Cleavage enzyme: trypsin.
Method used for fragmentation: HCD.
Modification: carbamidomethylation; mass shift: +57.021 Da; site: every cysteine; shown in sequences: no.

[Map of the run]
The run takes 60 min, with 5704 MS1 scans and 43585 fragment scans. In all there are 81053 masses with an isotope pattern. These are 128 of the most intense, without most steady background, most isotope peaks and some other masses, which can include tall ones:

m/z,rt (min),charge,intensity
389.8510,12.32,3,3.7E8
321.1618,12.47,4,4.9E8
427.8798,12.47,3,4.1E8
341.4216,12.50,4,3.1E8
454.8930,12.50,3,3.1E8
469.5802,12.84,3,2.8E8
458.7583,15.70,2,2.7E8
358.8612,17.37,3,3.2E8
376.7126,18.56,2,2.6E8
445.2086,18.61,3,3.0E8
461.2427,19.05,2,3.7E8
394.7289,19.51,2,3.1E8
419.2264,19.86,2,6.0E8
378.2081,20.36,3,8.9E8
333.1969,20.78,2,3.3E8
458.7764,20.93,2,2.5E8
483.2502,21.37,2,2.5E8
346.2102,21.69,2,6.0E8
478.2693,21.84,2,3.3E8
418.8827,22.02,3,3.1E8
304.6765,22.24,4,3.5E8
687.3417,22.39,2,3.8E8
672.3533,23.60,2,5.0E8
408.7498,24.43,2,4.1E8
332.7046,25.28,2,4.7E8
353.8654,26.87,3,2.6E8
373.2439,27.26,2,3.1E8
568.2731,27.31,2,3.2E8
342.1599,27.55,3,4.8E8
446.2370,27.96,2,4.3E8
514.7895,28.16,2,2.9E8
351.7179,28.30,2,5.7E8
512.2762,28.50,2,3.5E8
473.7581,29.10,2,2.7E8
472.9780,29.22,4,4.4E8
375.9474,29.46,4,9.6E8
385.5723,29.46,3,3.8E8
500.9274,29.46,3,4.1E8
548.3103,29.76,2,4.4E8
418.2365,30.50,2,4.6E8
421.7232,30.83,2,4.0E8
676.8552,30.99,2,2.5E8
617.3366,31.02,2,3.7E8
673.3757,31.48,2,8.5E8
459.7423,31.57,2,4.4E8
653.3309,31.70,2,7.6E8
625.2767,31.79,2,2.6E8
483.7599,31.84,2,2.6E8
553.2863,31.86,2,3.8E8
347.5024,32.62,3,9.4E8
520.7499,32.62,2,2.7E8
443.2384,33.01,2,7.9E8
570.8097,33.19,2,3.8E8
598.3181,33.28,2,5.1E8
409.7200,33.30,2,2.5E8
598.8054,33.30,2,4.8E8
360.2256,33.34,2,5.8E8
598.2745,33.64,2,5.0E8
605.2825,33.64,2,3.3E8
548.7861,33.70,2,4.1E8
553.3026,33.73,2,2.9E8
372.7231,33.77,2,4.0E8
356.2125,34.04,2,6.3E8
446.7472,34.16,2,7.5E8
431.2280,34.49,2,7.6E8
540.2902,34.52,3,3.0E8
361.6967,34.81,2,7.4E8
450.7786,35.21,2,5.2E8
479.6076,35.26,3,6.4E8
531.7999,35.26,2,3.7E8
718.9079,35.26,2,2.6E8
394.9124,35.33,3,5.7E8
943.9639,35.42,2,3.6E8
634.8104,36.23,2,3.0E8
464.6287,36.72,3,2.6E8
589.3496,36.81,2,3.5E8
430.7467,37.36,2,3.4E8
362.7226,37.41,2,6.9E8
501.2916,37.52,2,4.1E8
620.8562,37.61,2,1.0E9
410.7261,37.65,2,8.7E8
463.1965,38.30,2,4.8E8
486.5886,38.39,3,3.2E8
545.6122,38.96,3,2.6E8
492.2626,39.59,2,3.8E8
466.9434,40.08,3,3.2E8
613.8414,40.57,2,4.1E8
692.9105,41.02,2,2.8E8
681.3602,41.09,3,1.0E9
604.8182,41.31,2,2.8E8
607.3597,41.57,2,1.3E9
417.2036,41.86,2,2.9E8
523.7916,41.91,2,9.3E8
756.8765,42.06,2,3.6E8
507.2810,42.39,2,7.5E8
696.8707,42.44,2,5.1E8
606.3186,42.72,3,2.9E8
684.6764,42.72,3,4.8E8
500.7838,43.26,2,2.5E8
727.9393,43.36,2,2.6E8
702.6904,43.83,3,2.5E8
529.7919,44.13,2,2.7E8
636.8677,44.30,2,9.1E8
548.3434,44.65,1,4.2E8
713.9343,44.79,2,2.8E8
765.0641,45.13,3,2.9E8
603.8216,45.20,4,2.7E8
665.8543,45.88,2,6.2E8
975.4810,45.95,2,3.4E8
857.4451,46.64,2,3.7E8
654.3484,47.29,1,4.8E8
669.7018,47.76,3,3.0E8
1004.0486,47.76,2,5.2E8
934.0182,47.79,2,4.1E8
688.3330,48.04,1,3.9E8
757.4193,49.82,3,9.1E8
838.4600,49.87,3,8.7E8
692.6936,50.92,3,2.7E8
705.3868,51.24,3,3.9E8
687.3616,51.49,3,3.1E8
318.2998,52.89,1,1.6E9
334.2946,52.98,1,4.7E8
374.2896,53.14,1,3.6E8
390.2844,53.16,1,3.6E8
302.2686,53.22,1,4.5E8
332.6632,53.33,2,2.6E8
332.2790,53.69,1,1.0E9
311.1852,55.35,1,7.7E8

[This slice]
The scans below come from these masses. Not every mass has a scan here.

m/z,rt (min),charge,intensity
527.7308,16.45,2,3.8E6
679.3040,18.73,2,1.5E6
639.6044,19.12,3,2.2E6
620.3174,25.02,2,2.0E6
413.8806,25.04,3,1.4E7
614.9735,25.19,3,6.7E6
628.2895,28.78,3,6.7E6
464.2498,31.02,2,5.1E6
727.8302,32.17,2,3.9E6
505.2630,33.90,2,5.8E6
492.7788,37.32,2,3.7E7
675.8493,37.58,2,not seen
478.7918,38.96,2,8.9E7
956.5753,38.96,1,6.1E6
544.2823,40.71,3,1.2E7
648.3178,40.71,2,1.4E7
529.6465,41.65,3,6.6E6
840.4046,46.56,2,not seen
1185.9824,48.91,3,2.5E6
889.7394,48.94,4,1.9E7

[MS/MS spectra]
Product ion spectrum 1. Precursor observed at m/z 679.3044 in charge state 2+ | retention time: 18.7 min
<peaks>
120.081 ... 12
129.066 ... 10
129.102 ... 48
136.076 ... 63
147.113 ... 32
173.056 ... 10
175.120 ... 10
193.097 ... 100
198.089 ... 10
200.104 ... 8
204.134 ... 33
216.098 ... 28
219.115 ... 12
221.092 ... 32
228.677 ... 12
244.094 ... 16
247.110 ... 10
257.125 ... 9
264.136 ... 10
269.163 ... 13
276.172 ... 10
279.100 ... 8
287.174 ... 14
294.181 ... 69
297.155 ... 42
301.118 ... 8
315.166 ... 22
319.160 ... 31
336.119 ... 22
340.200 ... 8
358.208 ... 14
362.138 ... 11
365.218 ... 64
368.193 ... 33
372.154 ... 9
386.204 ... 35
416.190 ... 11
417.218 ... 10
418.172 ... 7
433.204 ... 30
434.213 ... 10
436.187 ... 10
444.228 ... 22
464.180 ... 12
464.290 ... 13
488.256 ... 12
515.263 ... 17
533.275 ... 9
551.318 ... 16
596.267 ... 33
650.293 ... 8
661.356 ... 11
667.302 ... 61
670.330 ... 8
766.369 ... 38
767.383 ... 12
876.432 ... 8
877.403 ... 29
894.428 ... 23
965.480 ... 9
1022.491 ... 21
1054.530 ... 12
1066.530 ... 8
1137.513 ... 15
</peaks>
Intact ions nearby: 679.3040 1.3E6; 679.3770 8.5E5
Fragment matches:
  319.160 y3 +QTA
  433.204 y4 +N
  596.267 y5 +Y
  667.302 y6 +A
  894.428 y8 +VQ
  965.480 y9 +A
  464.180 b4
  876.432 y8-H2O
  877.403 y8-NH3
  136.076 Y immonium
Peptide call: YNDAVQAYNQTA [near certain, 98%]

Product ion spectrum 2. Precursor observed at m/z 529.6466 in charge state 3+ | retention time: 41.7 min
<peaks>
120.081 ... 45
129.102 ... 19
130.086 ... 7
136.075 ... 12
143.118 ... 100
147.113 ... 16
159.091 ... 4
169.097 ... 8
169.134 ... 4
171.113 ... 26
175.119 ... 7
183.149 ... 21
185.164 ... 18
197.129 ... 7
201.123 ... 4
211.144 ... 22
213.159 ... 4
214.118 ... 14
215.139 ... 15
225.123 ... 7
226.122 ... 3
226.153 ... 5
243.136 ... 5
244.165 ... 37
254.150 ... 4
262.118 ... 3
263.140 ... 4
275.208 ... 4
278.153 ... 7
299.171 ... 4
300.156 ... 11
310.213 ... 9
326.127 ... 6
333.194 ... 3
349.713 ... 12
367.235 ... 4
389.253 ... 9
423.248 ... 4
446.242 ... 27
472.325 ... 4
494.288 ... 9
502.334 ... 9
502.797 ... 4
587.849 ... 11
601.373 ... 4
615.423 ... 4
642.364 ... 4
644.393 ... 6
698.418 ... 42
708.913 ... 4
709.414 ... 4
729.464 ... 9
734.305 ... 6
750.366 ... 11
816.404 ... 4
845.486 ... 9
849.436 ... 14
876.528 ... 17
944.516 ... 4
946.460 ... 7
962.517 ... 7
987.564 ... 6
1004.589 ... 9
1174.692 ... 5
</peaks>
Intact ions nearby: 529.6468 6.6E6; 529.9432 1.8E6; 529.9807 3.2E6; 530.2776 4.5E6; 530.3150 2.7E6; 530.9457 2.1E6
Fragment matches:
  147.113 y1 +K
  275.208 y2 +K
  389.253 y3 +N
  502.334 y4 +I
  615.423 y5 +I
  729.464 y6 +N
  876.528 y7 +F
  1004.589 y8 +Q
  502.797 y8++
  1174.692 y10 +GL
  587.849 y10++
  644.393 y11++ +L
  708.913 y12++ +E
  171.113 b2 +GI
  300.156 b3 +E
  129.102 y1-H2O
  130.086 y1-NH3
  987.564 y8-NH3
  494.288 y8-NH3++
  143.118 a2
  215.139 internal IE-CO
  225.123 internal IE-H2O
  243.136 internal IE
  262.118 internal FN
  299.171 internal GLQ
  446.242 internal GLQF
  120.081 F immonium
  709.414 y12++ isotope
Peptide call: GIELGLQFNIINKK [near certain, 99%]

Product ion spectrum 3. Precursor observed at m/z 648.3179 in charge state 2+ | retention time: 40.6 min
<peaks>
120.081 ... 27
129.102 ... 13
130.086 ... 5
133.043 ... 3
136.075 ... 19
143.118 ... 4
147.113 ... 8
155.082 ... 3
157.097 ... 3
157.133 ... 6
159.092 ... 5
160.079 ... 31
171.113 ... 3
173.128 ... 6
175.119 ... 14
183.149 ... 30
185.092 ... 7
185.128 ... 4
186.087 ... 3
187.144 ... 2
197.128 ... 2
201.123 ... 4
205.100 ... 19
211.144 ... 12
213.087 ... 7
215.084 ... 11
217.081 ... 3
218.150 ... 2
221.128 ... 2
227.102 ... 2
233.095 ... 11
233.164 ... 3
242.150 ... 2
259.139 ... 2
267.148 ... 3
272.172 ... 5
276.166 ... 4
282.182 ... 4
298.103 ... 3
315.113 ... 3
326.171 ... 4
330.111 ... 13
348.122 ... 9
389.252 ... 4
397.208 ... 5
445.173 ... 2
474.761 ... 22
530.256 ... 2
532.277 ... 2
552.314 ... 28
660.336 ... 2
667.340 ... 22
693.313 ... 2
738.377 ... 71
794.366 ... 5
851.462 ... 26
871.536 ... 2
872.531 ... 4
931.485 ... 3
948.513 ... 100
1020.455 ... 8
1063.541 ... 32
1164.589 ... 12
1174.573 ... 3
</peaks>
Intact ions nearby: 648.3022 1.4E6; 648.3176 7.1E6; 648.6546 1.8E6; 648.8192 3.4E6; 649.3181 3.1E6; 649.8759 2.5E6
Fragment matches:
  175.119 y1 +R
  276.166 y2 +T
  389.252 y3 +L
  552.314 y4 +Y
  667.340 y5 +D
  738.377 y6 +A
  851.462 y7 +I
  948.513 y8 +P
  474.761 y8++
  1063.541 y9 +D
  532.277 y9++
  1164.589 y10 +T
  233.095 b2 +MT
  348.122 b3 +D
  445.173 b4 +P
  259.139 y2-NH3
  931.485 y8-NH3
  215.084 b2-H2O
  330.111 b3-H2O
  205.100 a2
  157.133 internal IA-CO
  183.149 internal PI-CO
  185.092 internal DP-CO
  185.128 internal IA
  211.144 internal PI
  213.087 internal DP
  217.081 internal TD
  282.182 internal PIA
  326.171 internal DPI
  397.208 internal DPIA
  136.075 Y immonium
Peptide call: MTDPIADYLTR [near certain, 99%]

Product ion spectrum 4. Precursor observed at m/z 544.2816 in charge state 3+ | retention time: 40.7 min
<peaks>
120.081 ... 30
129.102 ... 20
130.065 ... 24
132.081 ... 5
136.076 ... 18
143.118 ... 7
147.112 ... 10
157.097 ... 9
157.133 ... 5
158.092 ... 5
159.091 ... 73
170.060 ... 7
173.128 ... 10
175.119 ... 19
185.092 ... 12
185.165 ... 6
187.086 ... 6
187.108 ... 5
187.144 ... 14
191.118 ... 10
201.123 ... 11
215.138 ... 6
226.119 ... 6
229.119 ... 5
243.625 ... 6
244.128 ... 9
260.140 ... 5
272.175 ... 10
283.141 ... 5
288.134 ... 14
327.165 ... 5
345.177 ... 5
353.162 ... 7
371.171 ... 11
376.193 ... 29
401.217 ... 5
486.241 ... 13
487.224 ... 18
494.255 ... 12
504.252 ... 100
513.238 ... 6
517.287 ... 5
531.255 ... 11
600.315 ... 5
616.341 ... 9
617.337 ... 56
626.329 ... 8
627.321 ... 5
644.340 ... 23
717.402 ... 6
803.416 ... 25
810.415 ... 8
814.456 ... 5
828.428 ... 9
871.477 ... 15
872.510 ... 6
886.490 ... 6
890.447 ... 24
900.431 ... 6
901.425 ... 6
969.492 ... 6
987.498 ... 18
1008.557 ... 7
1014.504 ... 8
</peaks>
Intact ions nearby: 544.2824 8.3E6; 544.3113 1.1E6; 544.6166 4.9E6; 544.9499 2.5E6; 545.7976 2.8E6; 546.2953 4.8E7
Fragment matches:
  175.119 y1 +R
  376.193 y3 +SN
  504.252 y4 +Q
  617.337 y5 +I
  803.416 y6 +W
  890.447 y7 +S
  987.498 y8 +P
  494.255 y8++
  244.128 b2 +DK
  345.177 b3 +T
  531.255 b4 +W
  644.340 b5 +I
  828.428 b7 +PS
  1014.504 b8 +W
  158.092 y1-NH3
  486.241 y4-H2O
  487.224 y4-NH3
  243.625 y4-H2O++
  600.315 y5-NH3
  969.492 y8-H2O
  226.119 b2-H2O
  327.165 b3-H2O
  626.329 b5-H2O
  810.415 b7-H2O
  616.341 a5
  157.097 internal PS-CO
  185.092 internal PS
  260.140 internal TW-CO
  288.134 internal TW
  353.162 internal PSW-H2O
  371.171 internal PSW
  401.217 internal TWI
  159.091 W immonium
Peptide call: DKTWIPSWIQSNR [near certain, 98%]

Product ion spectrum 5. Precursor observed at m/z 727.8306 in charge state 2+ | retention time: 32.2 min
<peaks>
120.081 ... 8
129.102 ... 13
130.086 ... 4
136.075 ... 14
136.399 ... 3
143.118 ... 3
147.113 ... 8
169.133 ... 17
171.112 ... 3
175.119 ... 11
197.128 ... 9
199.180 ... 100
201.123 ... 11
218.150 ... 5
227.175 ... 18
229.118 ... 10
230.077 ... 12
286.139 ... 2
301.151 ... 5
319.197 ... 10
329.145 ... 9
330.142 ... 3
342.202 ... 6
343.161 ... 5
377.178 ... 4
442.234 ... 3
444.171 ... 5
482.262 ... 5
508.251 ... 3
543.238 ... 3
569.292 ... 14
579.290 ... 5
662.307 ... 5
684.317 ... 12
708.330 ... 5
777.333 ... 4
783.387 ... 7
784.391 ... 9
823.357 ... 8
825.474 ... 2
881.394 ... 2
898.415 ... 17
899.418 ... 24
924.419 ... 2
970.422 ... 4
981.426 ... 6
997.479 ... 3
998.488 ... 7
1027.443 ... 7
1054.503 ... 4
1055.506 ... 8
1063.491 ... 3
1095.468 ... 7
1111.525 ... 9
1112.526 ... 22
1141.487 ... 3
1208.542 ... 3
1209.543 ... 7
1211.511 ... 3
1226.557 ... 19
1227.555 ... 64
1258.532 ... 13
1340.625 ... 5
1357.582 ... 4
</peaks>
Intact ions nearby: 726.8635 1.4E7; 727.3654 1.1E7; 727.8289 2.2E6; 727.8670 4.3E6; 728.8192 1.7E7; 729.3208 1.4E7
Fragment matches:
  175.119 y1 +R
  377.178 y3 +SD
  662.307 y6 +AVD
  777.333 y7 +D
  981.426 y9 +GF
  1095.468 y10 +N
  1258.532 y11 +Y
  197.128 b2 +PV
  169.133 a2
  120.081 F immonium
  136.075 Y immonium
Peptide call: PVYNGFDAVDSDR [near certain, 98%]

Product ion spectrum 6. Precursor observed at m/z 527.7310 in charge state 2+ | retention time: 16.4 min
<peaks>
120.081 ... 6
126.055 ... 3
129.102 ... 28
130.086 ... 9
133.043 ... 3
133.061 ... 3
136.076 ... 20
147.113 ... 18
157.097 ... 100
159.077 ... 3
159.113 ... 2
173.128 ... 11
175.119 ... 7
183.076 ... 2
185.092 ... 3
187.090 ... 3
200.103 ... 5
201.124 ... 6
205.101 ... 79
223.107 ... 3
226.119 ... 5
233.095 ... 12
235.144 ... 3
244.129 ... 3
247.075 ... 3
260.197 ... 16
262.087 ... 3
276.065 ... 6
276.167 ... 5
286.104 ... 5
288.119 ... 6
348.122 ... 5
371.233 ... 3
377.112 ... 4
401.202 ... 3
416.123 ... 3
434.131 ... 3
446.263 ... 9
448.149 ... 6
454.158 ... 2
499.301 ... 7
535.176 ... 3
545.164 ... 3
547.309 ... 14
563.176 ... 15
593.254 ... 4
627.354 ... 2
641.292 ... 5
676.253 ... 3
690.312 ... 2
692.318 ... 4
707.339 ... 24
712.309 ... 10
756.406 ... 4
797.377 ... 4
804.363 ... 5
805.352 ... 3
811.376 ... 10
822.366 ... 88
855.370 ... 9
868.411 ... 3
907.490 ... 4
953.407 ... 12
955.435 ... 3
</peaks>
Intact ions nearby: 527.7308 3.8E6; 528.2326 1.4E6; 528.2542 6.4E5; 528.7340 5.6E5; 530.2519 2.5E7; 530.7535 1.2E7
Fragment matches:
  147.113 y1 +K
  260.197 y2 +I
  446.263 y4 +GE
  547.309 y5 +T
  707.339 y6 +C
  822.366 y7 +D
  953.407 y8 +M
  233.095 b2 +TM
  348.122 b3 +D
  129.102 y1-H2O
  130.086 y1-NH3
  690.312 y6-NH3
  804.363 y7-H2O
  205.101 a2
  159.077 internal TG
  247.075 internal MD
  262.087 internal CT
  276.065 internal DC
  288.119 internal TGE
  377.112 internal DCT
  401.202 internal TGEI
  434.131 internal DCTG
  448.149 internal CTGE
  133.043 C(cam) immonium
Peptide call: TMDCTGEIK [near certain, 99%]

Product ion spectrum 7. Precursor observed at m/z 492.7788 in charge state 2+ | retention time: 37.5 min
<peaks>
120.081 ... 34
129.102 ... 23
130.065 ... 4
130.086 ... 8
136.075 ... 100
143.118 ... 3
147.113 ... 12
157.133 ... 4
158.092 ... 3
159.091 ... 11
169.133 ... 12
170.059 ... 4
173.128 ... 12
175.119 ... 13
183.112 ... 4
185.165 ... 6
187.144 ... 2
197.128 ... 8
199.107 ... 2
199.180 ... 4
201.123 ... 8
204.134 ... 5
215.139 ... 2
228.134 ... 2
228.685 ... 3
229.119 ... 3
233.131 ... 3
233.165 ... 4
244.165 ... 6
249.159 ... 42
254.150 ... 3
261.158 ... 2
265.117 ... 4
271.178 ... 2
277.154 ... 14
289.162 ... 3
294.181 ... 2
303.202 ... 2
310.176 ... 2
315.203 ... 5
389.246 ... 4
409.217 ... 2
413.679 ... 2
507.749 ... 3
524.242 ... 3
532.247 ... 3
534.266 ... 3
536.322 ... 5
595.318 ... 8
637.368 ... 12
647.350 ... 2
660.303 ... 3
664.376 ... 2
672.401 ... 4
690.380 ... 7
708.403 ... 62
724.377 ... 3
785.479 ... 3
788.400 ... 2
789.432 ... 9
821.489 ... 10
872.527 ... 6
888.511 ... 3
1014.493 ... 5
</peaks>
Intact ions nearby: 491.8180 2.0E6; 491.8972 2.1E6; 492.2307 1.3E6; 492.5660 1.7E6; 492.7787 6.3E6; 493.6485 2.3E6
Fragment matches:
  175.119 y1 +R
  389.246 y3 +TL
  536.322 y4 +F
  637.368 y5 +T
  708.403 y6 +A
  821.489 y7 +L
  277.154 b2 +YL
  158.092 y1-NH3
  271.178 y2-NH3
  310.176 y5-H2O++
  249.159 a2
  187.144 internal TL-CO
  197.128 internal TL-H2O
  215.139 internal TL
  120.081 F immonium
  136.075 Y immonium
Peptide call: YLATFTLR [near certain, 99%]

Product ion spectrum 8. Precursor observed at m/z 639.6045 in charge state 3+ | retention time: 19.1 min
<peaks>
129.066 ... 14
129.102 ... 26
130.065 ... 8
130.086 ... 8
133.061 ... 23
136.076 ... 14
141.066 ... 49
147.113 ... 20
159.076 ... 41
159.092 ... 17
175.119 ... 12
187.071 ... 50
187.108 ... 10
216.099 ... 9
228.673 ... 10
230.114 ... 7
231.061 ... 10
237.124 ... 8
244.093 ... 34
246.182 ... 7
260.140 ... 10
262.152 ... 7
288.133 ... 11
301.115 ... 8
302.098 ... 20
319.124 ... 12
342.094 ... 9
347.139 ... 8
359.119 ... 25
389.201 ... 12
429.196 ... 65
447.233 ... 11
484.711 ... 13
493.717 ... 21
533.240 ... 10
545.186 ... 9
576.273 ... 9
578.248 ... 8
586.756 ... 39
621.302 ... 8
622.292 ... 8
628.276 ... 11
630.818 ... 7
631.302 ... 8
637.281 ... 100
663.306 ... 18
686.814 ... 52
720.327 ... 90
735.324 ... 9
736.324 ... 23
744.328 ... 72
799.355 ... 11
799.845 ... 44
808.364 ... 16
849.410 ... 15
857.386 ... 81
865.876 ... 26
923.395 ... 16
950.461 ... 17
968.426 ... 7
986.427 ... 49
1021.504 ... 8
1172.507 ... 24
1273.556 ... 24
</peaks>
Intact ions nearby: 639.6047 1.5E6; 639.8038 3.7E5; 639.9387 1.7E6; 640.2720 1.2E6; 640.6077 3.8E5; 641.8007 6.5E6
Fragment matches:
  175.119 y1 +R
  262.152 y2 +S
  447.233 y4 +AN
  576.273 y5 +E
  663.306 y6 +S
  720.327 y7 +G
  857.386 y8 +H
  429.196 y8++
  986.427 y9 +E
  493.717 y9++
  1172.507 y10 +W
  586.756 y10++
  1273.556 y11 +T
  637.281 y11++
  686.814 y12++ +V
  744.328 y13++ +D
  808.364 y14++ +Q
  865.876 y15++ +D
  923.395 y16++ +D
  187.071 b2 +AD
  302.098 b3 +D
  545.186 b5 +QD
  968.426 y9-H2O
  484.711 y9-H2O++
  578.248 y10-NH3++
  628.276 y11-H2O++
  735.324 y13-H2O++
  799.355 y14-H2O++
  799.845 y14-NH3++
  159.076 a2
  216.099 internal DQ-CO
  231.061 internal DD
  244.093 internal DQ
  260.140 internal TW-CO
  288.133 internal TW
  359.119 internal DDQ
  159.092 W immonium
Peptide call: ADDQDVTWEHGSEANSR [near certain, 99%]

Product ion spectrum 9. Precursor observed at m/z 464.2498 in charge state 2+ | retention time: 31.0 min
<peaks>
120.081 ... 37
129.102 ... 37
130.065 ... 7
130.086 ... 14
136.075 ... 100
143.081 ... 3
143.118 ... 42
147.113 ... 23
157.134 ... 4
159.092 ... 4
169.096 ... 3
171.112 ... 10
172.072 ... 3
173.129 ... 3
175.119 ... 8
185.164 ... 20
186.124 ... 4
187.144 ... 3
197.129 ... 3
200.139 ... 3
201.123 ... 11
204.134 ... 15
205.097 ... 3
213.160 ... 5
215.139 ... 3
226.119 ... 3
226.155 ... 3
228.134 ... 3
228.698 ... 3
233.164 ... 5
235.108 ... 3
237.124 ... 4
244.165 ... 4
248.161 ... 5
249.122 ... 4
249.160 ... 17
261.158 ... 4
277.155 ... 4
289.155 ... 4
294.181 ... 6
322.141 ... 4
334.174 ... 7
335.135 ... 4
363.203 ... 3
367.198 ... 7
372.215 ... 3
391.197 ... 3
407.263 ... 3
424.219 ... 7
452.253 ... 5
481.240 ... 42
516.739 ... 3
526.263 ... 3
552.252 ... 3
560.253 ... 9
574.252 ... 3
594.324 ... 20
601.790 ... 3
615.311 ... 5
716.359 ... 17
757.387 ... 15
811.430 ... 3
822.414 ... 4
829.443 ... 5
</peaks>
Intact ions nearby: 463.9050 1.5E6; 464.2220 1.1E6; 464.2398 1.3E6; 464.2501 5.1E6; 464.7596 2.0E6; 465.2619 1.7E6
Fragment matches:
  147.113 y1 +K
  204.134 y2 +G
  367.198 y3 +Y
  424.219 y4 +G
  481.240 y5 +G
  594.324 y6 +I
  757.387 y7 +Y
  171.112 b2 +GL
  334.174 b3 +Y
  129.102 y1-H2O
  130.086 y1-NH3
  186.124 y2-H2O
  289.155 y6-NH3++
  143.118 a2
  228.134 internal IGG
  249.160 internal LY-CO
  277.155 internal LY
  335.135 internal GGYG
  391.197 internal YIGG
  136.075 Y immonium
Peptide call: GLYIGGYGK [near certain, 98%]

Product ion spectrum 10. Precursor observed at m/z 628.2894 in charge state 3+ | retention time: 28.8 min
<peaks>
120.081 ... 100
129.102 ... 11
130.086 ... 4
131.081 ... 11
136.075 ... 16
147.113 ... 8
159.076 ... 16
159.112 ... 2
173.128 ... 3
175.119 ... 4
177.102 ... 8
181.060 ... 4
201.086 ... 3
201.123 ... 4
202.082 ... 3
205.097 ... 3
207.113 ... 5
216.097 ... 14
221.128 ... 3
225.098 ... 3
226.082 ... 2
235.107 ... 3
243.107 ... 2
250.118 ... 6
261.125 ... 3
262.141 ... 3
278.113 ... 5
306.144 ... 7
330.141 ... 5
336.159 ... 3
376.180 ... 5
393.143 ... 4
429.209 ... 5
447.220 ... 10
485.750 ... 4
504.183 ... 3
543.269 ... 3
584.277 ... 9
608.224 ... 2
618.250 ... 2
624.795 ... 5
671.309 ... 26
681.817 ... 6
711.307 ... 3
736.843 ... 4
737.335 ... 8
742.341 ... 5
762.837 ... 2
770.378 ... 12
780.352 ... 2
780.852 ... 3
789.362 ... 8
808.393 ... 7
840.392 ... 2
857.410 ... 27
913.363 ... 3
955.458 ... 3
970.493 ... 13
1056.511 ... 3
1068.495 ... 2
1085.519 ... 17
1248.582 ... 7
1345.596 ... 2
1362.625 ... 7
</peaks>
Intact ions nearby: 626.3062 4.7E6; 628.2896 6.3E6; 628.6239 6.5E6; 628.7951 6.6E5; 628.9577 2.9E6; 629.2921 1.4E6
Fragment matches:
  147.113 y1 +K
  262.141 y2 +D
  376.180 y3 +N
  447.220 y4 +A
  584.277 y5 +H
  671.309 y6 +S
  336.159 y6++
  770.378 y7 +V
  857.410 y8 +S
  429.209 y8++
  970.493 y9 +L
  485.750 y9++
  1085.519 y10 +D
  543.269 y10++
  1248.582 y11 +Y
  624.795 y11++
  1362.625 y12 +N
  681.817 y12++
  789.362 y14++ +SQ
  159.076 b2 +TG
  306.144 b3 +F
  913.363 b8
  129.102 y1-H2O
  130.086 y1-NH3
  1068.495 y10-NH3
  1345.596 y12-NH3
  736.843 y13-H2O++
  737.335 y13-NH3++
  780.352 y14-H2O++
  780.852 y14-NH3++
  618.250 b6-NH3
  131.081 a2
  173.128 internal LS-CO
  177.102 internal GF-CO
  201.123 internal LS
  205.097 internal GF
  207.113 internal FS-CO
  216.097 internal SQ
  225.098 internal SH
  235.107 internal FS
  243.107 internal QN
  250.118 internal NY-CO
  278.113 internal NY
  330.141 internal SQN
  120.081 F immonium
  136.075 Y immonium
Peptide call: TGFSQNYDLSVSHANDK [near certain, 99%]

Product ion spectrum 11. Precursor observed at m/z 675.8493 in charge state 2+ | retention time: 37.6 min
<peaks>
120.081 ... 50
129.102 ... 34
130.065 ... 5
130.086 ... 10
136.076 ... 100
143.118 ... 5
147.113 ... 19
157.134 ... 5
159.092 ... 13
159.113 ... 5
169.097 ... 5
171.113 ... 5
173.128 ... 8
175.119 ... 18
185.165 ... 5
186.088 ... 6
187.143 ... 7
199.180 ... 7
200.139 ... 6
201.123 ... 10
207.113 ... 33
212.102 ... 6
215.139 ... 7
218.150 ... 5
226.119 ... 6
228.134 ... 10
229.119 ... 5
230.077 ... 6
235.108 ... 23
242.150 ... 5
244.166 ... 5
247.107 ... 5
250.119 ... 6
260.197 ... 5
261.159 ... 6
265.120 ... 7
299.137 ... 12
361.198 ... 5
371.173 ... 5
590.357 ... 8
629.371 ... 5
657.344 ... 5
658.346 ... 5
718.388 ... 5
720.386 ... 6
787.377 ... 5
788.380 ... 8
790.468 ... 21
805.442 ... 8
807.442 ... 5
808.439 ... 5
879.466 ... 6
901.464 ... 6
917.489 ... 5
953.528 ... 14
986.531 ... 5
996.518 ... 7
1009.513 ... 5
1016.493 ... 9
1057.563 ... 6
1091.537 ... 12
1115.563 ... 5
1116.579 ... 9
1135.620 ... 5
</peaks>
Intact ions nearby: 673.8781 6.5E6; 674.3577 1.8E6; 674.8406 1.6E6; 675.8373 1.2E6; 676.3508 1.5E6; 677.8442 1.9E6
Fragment matches:
  147.113 y1 +K
  218.150 y2 +A
  590.357 y6
  790.468 y8 +SI
  953.528 y9 +Y
  235.108 b2 +AY
  129.102 y1-H2O
  130.086 y1-NH3
  200.139 y2-H2O
  201.123 y2-NH3
  207.113 a2
  136.076 Y immonium
Peptide call: AYYYSITASLAK [near certain, 99%]

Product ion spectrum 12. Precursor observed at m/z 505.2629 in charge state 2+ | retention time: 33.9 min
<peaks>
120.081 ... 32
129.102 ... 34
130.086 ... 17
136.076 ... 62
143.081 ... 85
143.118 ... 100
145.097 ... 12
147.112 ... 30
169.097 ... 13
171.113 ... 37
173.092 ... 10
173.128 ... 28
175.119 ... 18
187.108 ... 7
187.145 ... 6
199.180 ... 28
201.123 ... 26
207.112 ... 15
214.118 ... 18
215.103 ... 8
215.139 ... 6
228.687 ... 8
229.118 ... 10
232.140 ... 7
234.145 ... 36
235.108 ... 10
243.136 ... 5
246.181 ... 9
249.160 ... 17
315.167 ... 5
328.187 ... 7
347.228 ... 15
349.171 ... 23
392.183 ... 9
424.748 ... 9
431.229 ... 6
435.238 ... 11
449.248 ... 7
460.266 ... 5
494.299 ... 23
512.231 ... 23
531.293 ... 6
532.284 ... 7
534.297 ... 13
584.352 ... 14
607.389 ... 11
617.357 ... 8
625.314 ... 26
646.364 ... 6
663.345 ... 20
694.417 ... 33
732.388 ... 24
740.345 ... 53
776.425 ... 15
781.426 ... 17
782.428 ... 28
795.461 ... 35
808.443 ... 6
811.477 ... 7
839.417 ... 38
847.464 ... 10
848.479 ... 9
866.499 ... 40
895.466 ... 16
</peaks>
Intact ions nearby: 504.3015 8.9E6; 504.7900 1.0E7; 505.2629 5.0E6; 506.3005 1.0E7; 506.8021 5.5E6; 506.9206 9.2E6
Fragment matches:
  147.112 y1 +K
  234.145 y2 +S
  349.171 y3 +D
  512.231 y4 +Y
  625.314 y5 +L
  740.345 y6 +D
  839.417 y7 +V
  171.113 b2 +GL
  129.102 y1-H2O
  130.086 y1-NH3
  143.118 a2
  328.187 internal LVD
  392.183 internal DLY
  136.076 Y immonium
Peptide call: GLVDLYDSK [near certain, 99%]

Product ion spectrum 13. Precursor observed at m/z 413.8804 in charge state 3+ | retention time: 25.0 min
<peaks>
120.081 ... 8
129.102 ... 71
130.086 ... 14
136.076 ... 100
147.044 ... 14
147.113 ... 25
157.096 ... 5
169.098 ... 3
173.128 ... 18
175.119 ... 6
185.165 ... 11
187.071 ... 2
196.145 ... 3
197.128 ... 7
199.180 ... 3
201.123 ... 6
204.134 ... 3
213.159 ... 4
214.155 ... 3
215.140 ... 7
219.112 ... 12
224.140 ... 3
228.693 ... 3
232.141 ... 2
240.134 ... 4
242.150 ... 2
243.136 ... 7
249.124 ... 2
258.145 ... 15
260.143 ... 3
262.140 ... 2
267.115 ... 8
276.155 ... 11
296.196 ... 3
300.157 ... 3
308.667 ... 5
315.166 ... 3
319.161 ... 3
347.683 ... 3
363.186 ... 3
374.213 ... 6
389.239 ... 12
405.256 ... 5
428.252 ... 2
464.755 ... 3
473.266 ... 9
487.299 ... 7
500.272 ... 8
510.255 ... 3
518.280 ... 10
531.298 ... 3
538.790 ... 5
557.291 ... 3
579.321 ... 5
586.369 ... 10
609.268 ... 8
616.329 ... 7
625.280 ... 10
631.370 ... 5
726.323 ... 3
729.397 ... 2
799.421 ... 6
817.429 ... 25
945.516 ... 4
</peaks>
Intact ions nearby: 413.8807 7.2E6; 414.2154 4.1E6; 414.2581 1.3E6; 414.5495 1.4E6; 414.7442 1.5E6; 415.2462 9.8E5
Fragment matches:
  147.113 y1 +K
  276.155 y2 +E
  389.239 y3 +L
  518.280 y4 +E
  631.370 y5 +L
  817.429 y7 +GE
  945.516 y8 +K
  473.266 y8++
  538.790 y9++ +M
  609.268 b5
  129.102 y1-H2O
  130.086 y1-NH3
  258.145 y2-H2O
  500.272 y4-H2O
  799.421 y7-H2O
  464.755 y8-NH3++
  267.115 a2
  187.071 internal GE
  260.143 internal MK
  300.157 internal GEL
  315.166 internal KGE
  428.252 internal KGEL
  136.076 Y immonium
Peptide call: YMKGELELEK [near certain, 99%]

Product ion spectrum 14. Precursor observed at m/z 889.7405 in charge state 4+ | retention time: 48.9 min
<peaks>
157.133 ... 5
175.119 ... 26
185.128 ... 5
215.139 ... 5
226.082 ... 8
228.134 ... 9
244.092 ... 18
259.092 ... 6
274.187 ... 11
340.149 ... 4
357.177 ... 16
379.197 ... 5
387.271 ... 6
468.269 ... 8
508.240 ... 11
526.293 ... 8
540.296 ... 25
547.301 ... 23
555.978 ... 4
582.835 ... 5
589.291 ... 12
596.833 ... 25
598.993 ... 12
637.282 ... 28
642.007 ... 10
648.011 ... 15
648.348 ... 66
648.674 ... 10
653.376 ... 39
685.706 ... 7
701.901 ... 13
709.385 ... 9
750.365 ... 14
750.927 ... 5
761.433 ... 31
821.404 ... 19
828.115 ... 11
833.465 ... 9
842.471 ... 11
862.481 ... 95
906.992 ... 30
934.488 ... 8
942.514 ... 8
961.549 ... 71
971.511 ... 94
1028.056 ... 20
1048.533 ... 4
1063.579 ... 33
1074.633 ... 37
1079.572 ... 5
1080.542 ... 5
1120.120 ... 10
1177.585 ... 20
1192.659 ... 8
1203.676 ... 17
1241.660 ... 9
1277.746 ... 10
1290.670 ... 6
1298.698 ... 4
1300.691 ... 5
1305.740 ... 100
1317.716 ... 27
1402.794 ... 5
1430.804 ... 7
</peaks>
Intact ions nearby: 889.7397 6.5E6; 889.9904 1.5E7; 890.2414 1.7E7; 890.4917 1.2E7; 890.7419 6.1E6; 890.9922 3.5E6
Fragment matches:
  175.119 y1 +R
  274.187 y2 +V
  387.271 y3 +L
  547.301 y4 +C
  648.348 y5 +T
  761.433 y6 +L
  862.481 y7 +T
  961.549 y8 +V
  1074.633 y9 +L
  1203.676 y10 +E
  1317.716 y11 +N
  1430.804 y12 +L
  942.514 b8
  1079.572 b9 +H
  540.296 b9++
  1192.659 b10 +L
  596.833 b10++
  1305.740 b11 +L
  653.376 b11++
  1402.794 b12 +P
  701.901 b12++
  468.269 b12+++
  842.471 b15++ +PPS
  906.992 b16++ +E
  971.511 b17++ +E
  648.011 b17+++
  1028.056 b18++ +L
  685.706 b18+++
  1063.579 b19++ +A
  709.385 b19+++
  1120.120 b20++ +L
  1241.660 b22++ +NE
  828.115 b22+++
  1300.691 y11-NH3
  833.465 b15-H2O++
  1277.746 a11
  157.133 internal LA-CO
  185.128 internal LA
  215.139 internal TL
  226.082 internal NE-H2O
  228.134 internal QV
  244.092 internal NE
  259.092 internal EE
  357.177 internal LNE
  379.197 internal PPPS
  508.240 internal PPPSE
  637.282 internal PPPSEE
Peptide call: VNTFRPQVHLLPPPSEELALNELVTLTCLVR [near certain, 99%]

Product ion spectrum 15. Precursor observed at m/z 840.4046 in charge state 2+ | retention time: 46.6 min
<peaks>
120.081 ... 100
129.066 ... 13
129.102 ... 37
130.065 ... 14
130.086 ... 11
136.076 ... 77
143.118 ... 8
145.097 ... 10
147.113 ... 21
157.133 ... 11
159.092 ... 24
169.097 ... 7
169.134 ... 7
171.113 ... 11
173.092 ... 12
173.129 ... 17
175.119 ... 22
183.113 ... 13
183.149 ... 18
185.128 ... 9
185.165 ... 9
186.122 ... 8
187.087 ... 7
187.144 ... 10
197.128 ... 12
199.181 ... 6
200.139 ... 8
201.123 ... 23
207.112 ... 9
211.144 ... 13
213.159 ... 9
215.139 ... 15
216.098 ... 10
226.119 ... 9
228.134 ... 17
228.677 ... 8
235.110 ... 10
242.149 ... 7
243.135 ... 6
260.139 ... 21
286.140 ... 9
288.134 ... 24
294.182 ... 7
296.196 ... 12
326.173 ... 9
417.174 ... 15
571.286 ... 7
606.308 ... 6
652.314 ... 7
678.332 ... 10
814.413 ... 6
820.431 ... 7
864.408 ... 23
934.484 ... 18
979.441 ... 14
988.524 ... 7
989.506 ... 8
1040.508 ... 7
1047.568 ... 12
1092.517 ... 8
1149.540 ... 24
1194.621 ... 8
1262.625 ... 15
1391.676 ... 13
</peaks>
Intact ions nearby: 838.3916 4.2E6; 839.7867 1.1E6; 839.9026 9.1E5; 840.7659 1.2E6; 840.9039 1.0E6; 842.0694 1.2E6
Fragment matches:
  175.119 y1 +R
  678.332 y6
  864.408 y7 +W
  979.441 y8 +D
  1092.517 y9 +L
  1149.540 y10 +G
  1262.625 y11 +I
  1391.676 y12 +E
  288.134 b2 +TW
  417.174 b3 +E
  260.139 a2
  286.140 internal GLD
  120.081 F immonium
  159.092 W immonium
Peptide call: TWEIGLDWGAFNNR at M+1 [near certain, 99%]

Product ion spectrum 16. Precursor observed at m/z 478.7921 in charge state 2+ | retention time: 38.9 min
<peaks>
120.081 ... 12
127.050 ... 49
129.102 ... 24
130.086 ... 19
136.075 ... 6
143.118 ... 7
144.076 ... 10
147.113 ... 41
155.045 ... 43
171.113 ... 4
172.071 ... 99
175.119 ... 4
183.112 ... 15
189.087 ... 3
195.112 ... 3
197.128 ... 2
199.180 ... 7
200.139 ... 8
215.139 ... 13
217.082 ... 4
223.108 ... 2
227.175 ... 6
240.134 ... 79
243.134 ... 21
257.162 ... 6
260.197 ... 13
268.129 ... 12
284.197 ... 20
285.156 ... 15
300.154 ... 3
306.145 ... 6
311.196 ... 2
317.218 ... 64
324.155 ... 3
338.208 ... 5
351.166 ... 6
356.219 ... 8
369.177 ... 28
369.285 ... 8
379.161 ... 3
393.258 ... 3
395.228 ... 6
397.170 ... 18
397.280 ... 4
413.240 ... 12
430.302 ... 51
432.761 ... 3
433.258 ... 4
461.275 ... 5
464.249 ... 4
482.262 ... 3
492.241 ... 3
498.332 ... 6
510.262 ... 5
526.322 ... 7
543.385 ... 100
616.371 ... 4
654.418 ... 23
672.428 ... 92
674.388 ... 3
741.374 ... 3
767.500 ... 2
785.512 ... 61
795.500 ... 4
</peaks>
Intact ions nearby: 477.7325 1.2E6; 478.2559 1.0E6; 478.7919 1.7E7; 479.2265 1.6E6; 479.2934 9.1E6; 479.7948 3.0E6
Fragment matches:
  147.113 y1 +K
  260.197 y2 +L
  317.218 y3 +G
  430.302 y4 +L
  543.385 y5 +L
  672.428 y6 +E
  785.512 y7 +L
  393.258 y7++
  172.071 b2 +GN
  285.156 b3 +L
  129.102 y1-H2O
  130.086 y1-NH3
  654.418 y6-H2O
  767.500 y7-H2O
  155.045 b2-NH3
  268.129 b3-NH3
  397.170 b4-NH3
  144.076 a2
  257.162 a3
  143.118 internal LG-CO
  171.113 internal LG
  199.180 internal LL-CO
  215.139 internal LE-CO
  227.175 internal LL
  243.134 internal LE
  284.197 internal LLG
  338.208 internal LEL-H2O
  356.219 internal LEL
  397.280 internal LLGL
  413.240 internal ELLG
Peptide call: GNLELLGLK [near certain, 99%]

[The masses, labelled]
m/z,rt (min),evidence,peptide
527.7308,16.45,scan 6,TMDCTGEIK
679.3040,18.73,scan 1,YNDAVQAYNQTA
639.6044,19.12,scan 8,ADDQDVTWEHGSEANSR
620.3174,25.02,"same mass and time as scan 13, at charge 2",YMKGELELEK
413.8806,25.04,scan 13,YMKGELELEK
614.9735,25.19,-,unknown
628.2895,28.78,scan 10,TGFSQNYDLSVSHANDK
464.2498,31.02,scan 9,GLYIGGYGK
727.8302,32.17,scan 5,PVYNGFDAVDSDR
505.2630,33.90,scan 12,GLVDLYDSK
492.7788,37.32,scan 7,YLATFTLR
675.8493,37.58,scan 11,AYYYSITASLAK
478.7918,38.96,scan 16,GNLELLGLK
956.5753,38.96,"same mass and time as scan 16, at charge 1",GNLELLGLK
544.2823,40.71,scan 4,DKTWIPSWIQSNR
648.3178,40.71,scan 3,MTDPIADYLTR
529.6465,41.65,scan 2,GIELGLQFNIINKK
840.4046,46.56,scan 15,TWEIGLDWGAFNNR at M+1
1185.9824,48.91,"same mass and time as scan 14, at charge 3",VNTFRPQVHLLPPPSEELALNELVTLTCLVR
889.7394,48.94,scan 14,VNTFRPQVHLLPPPSEELALNELVTLTCLVR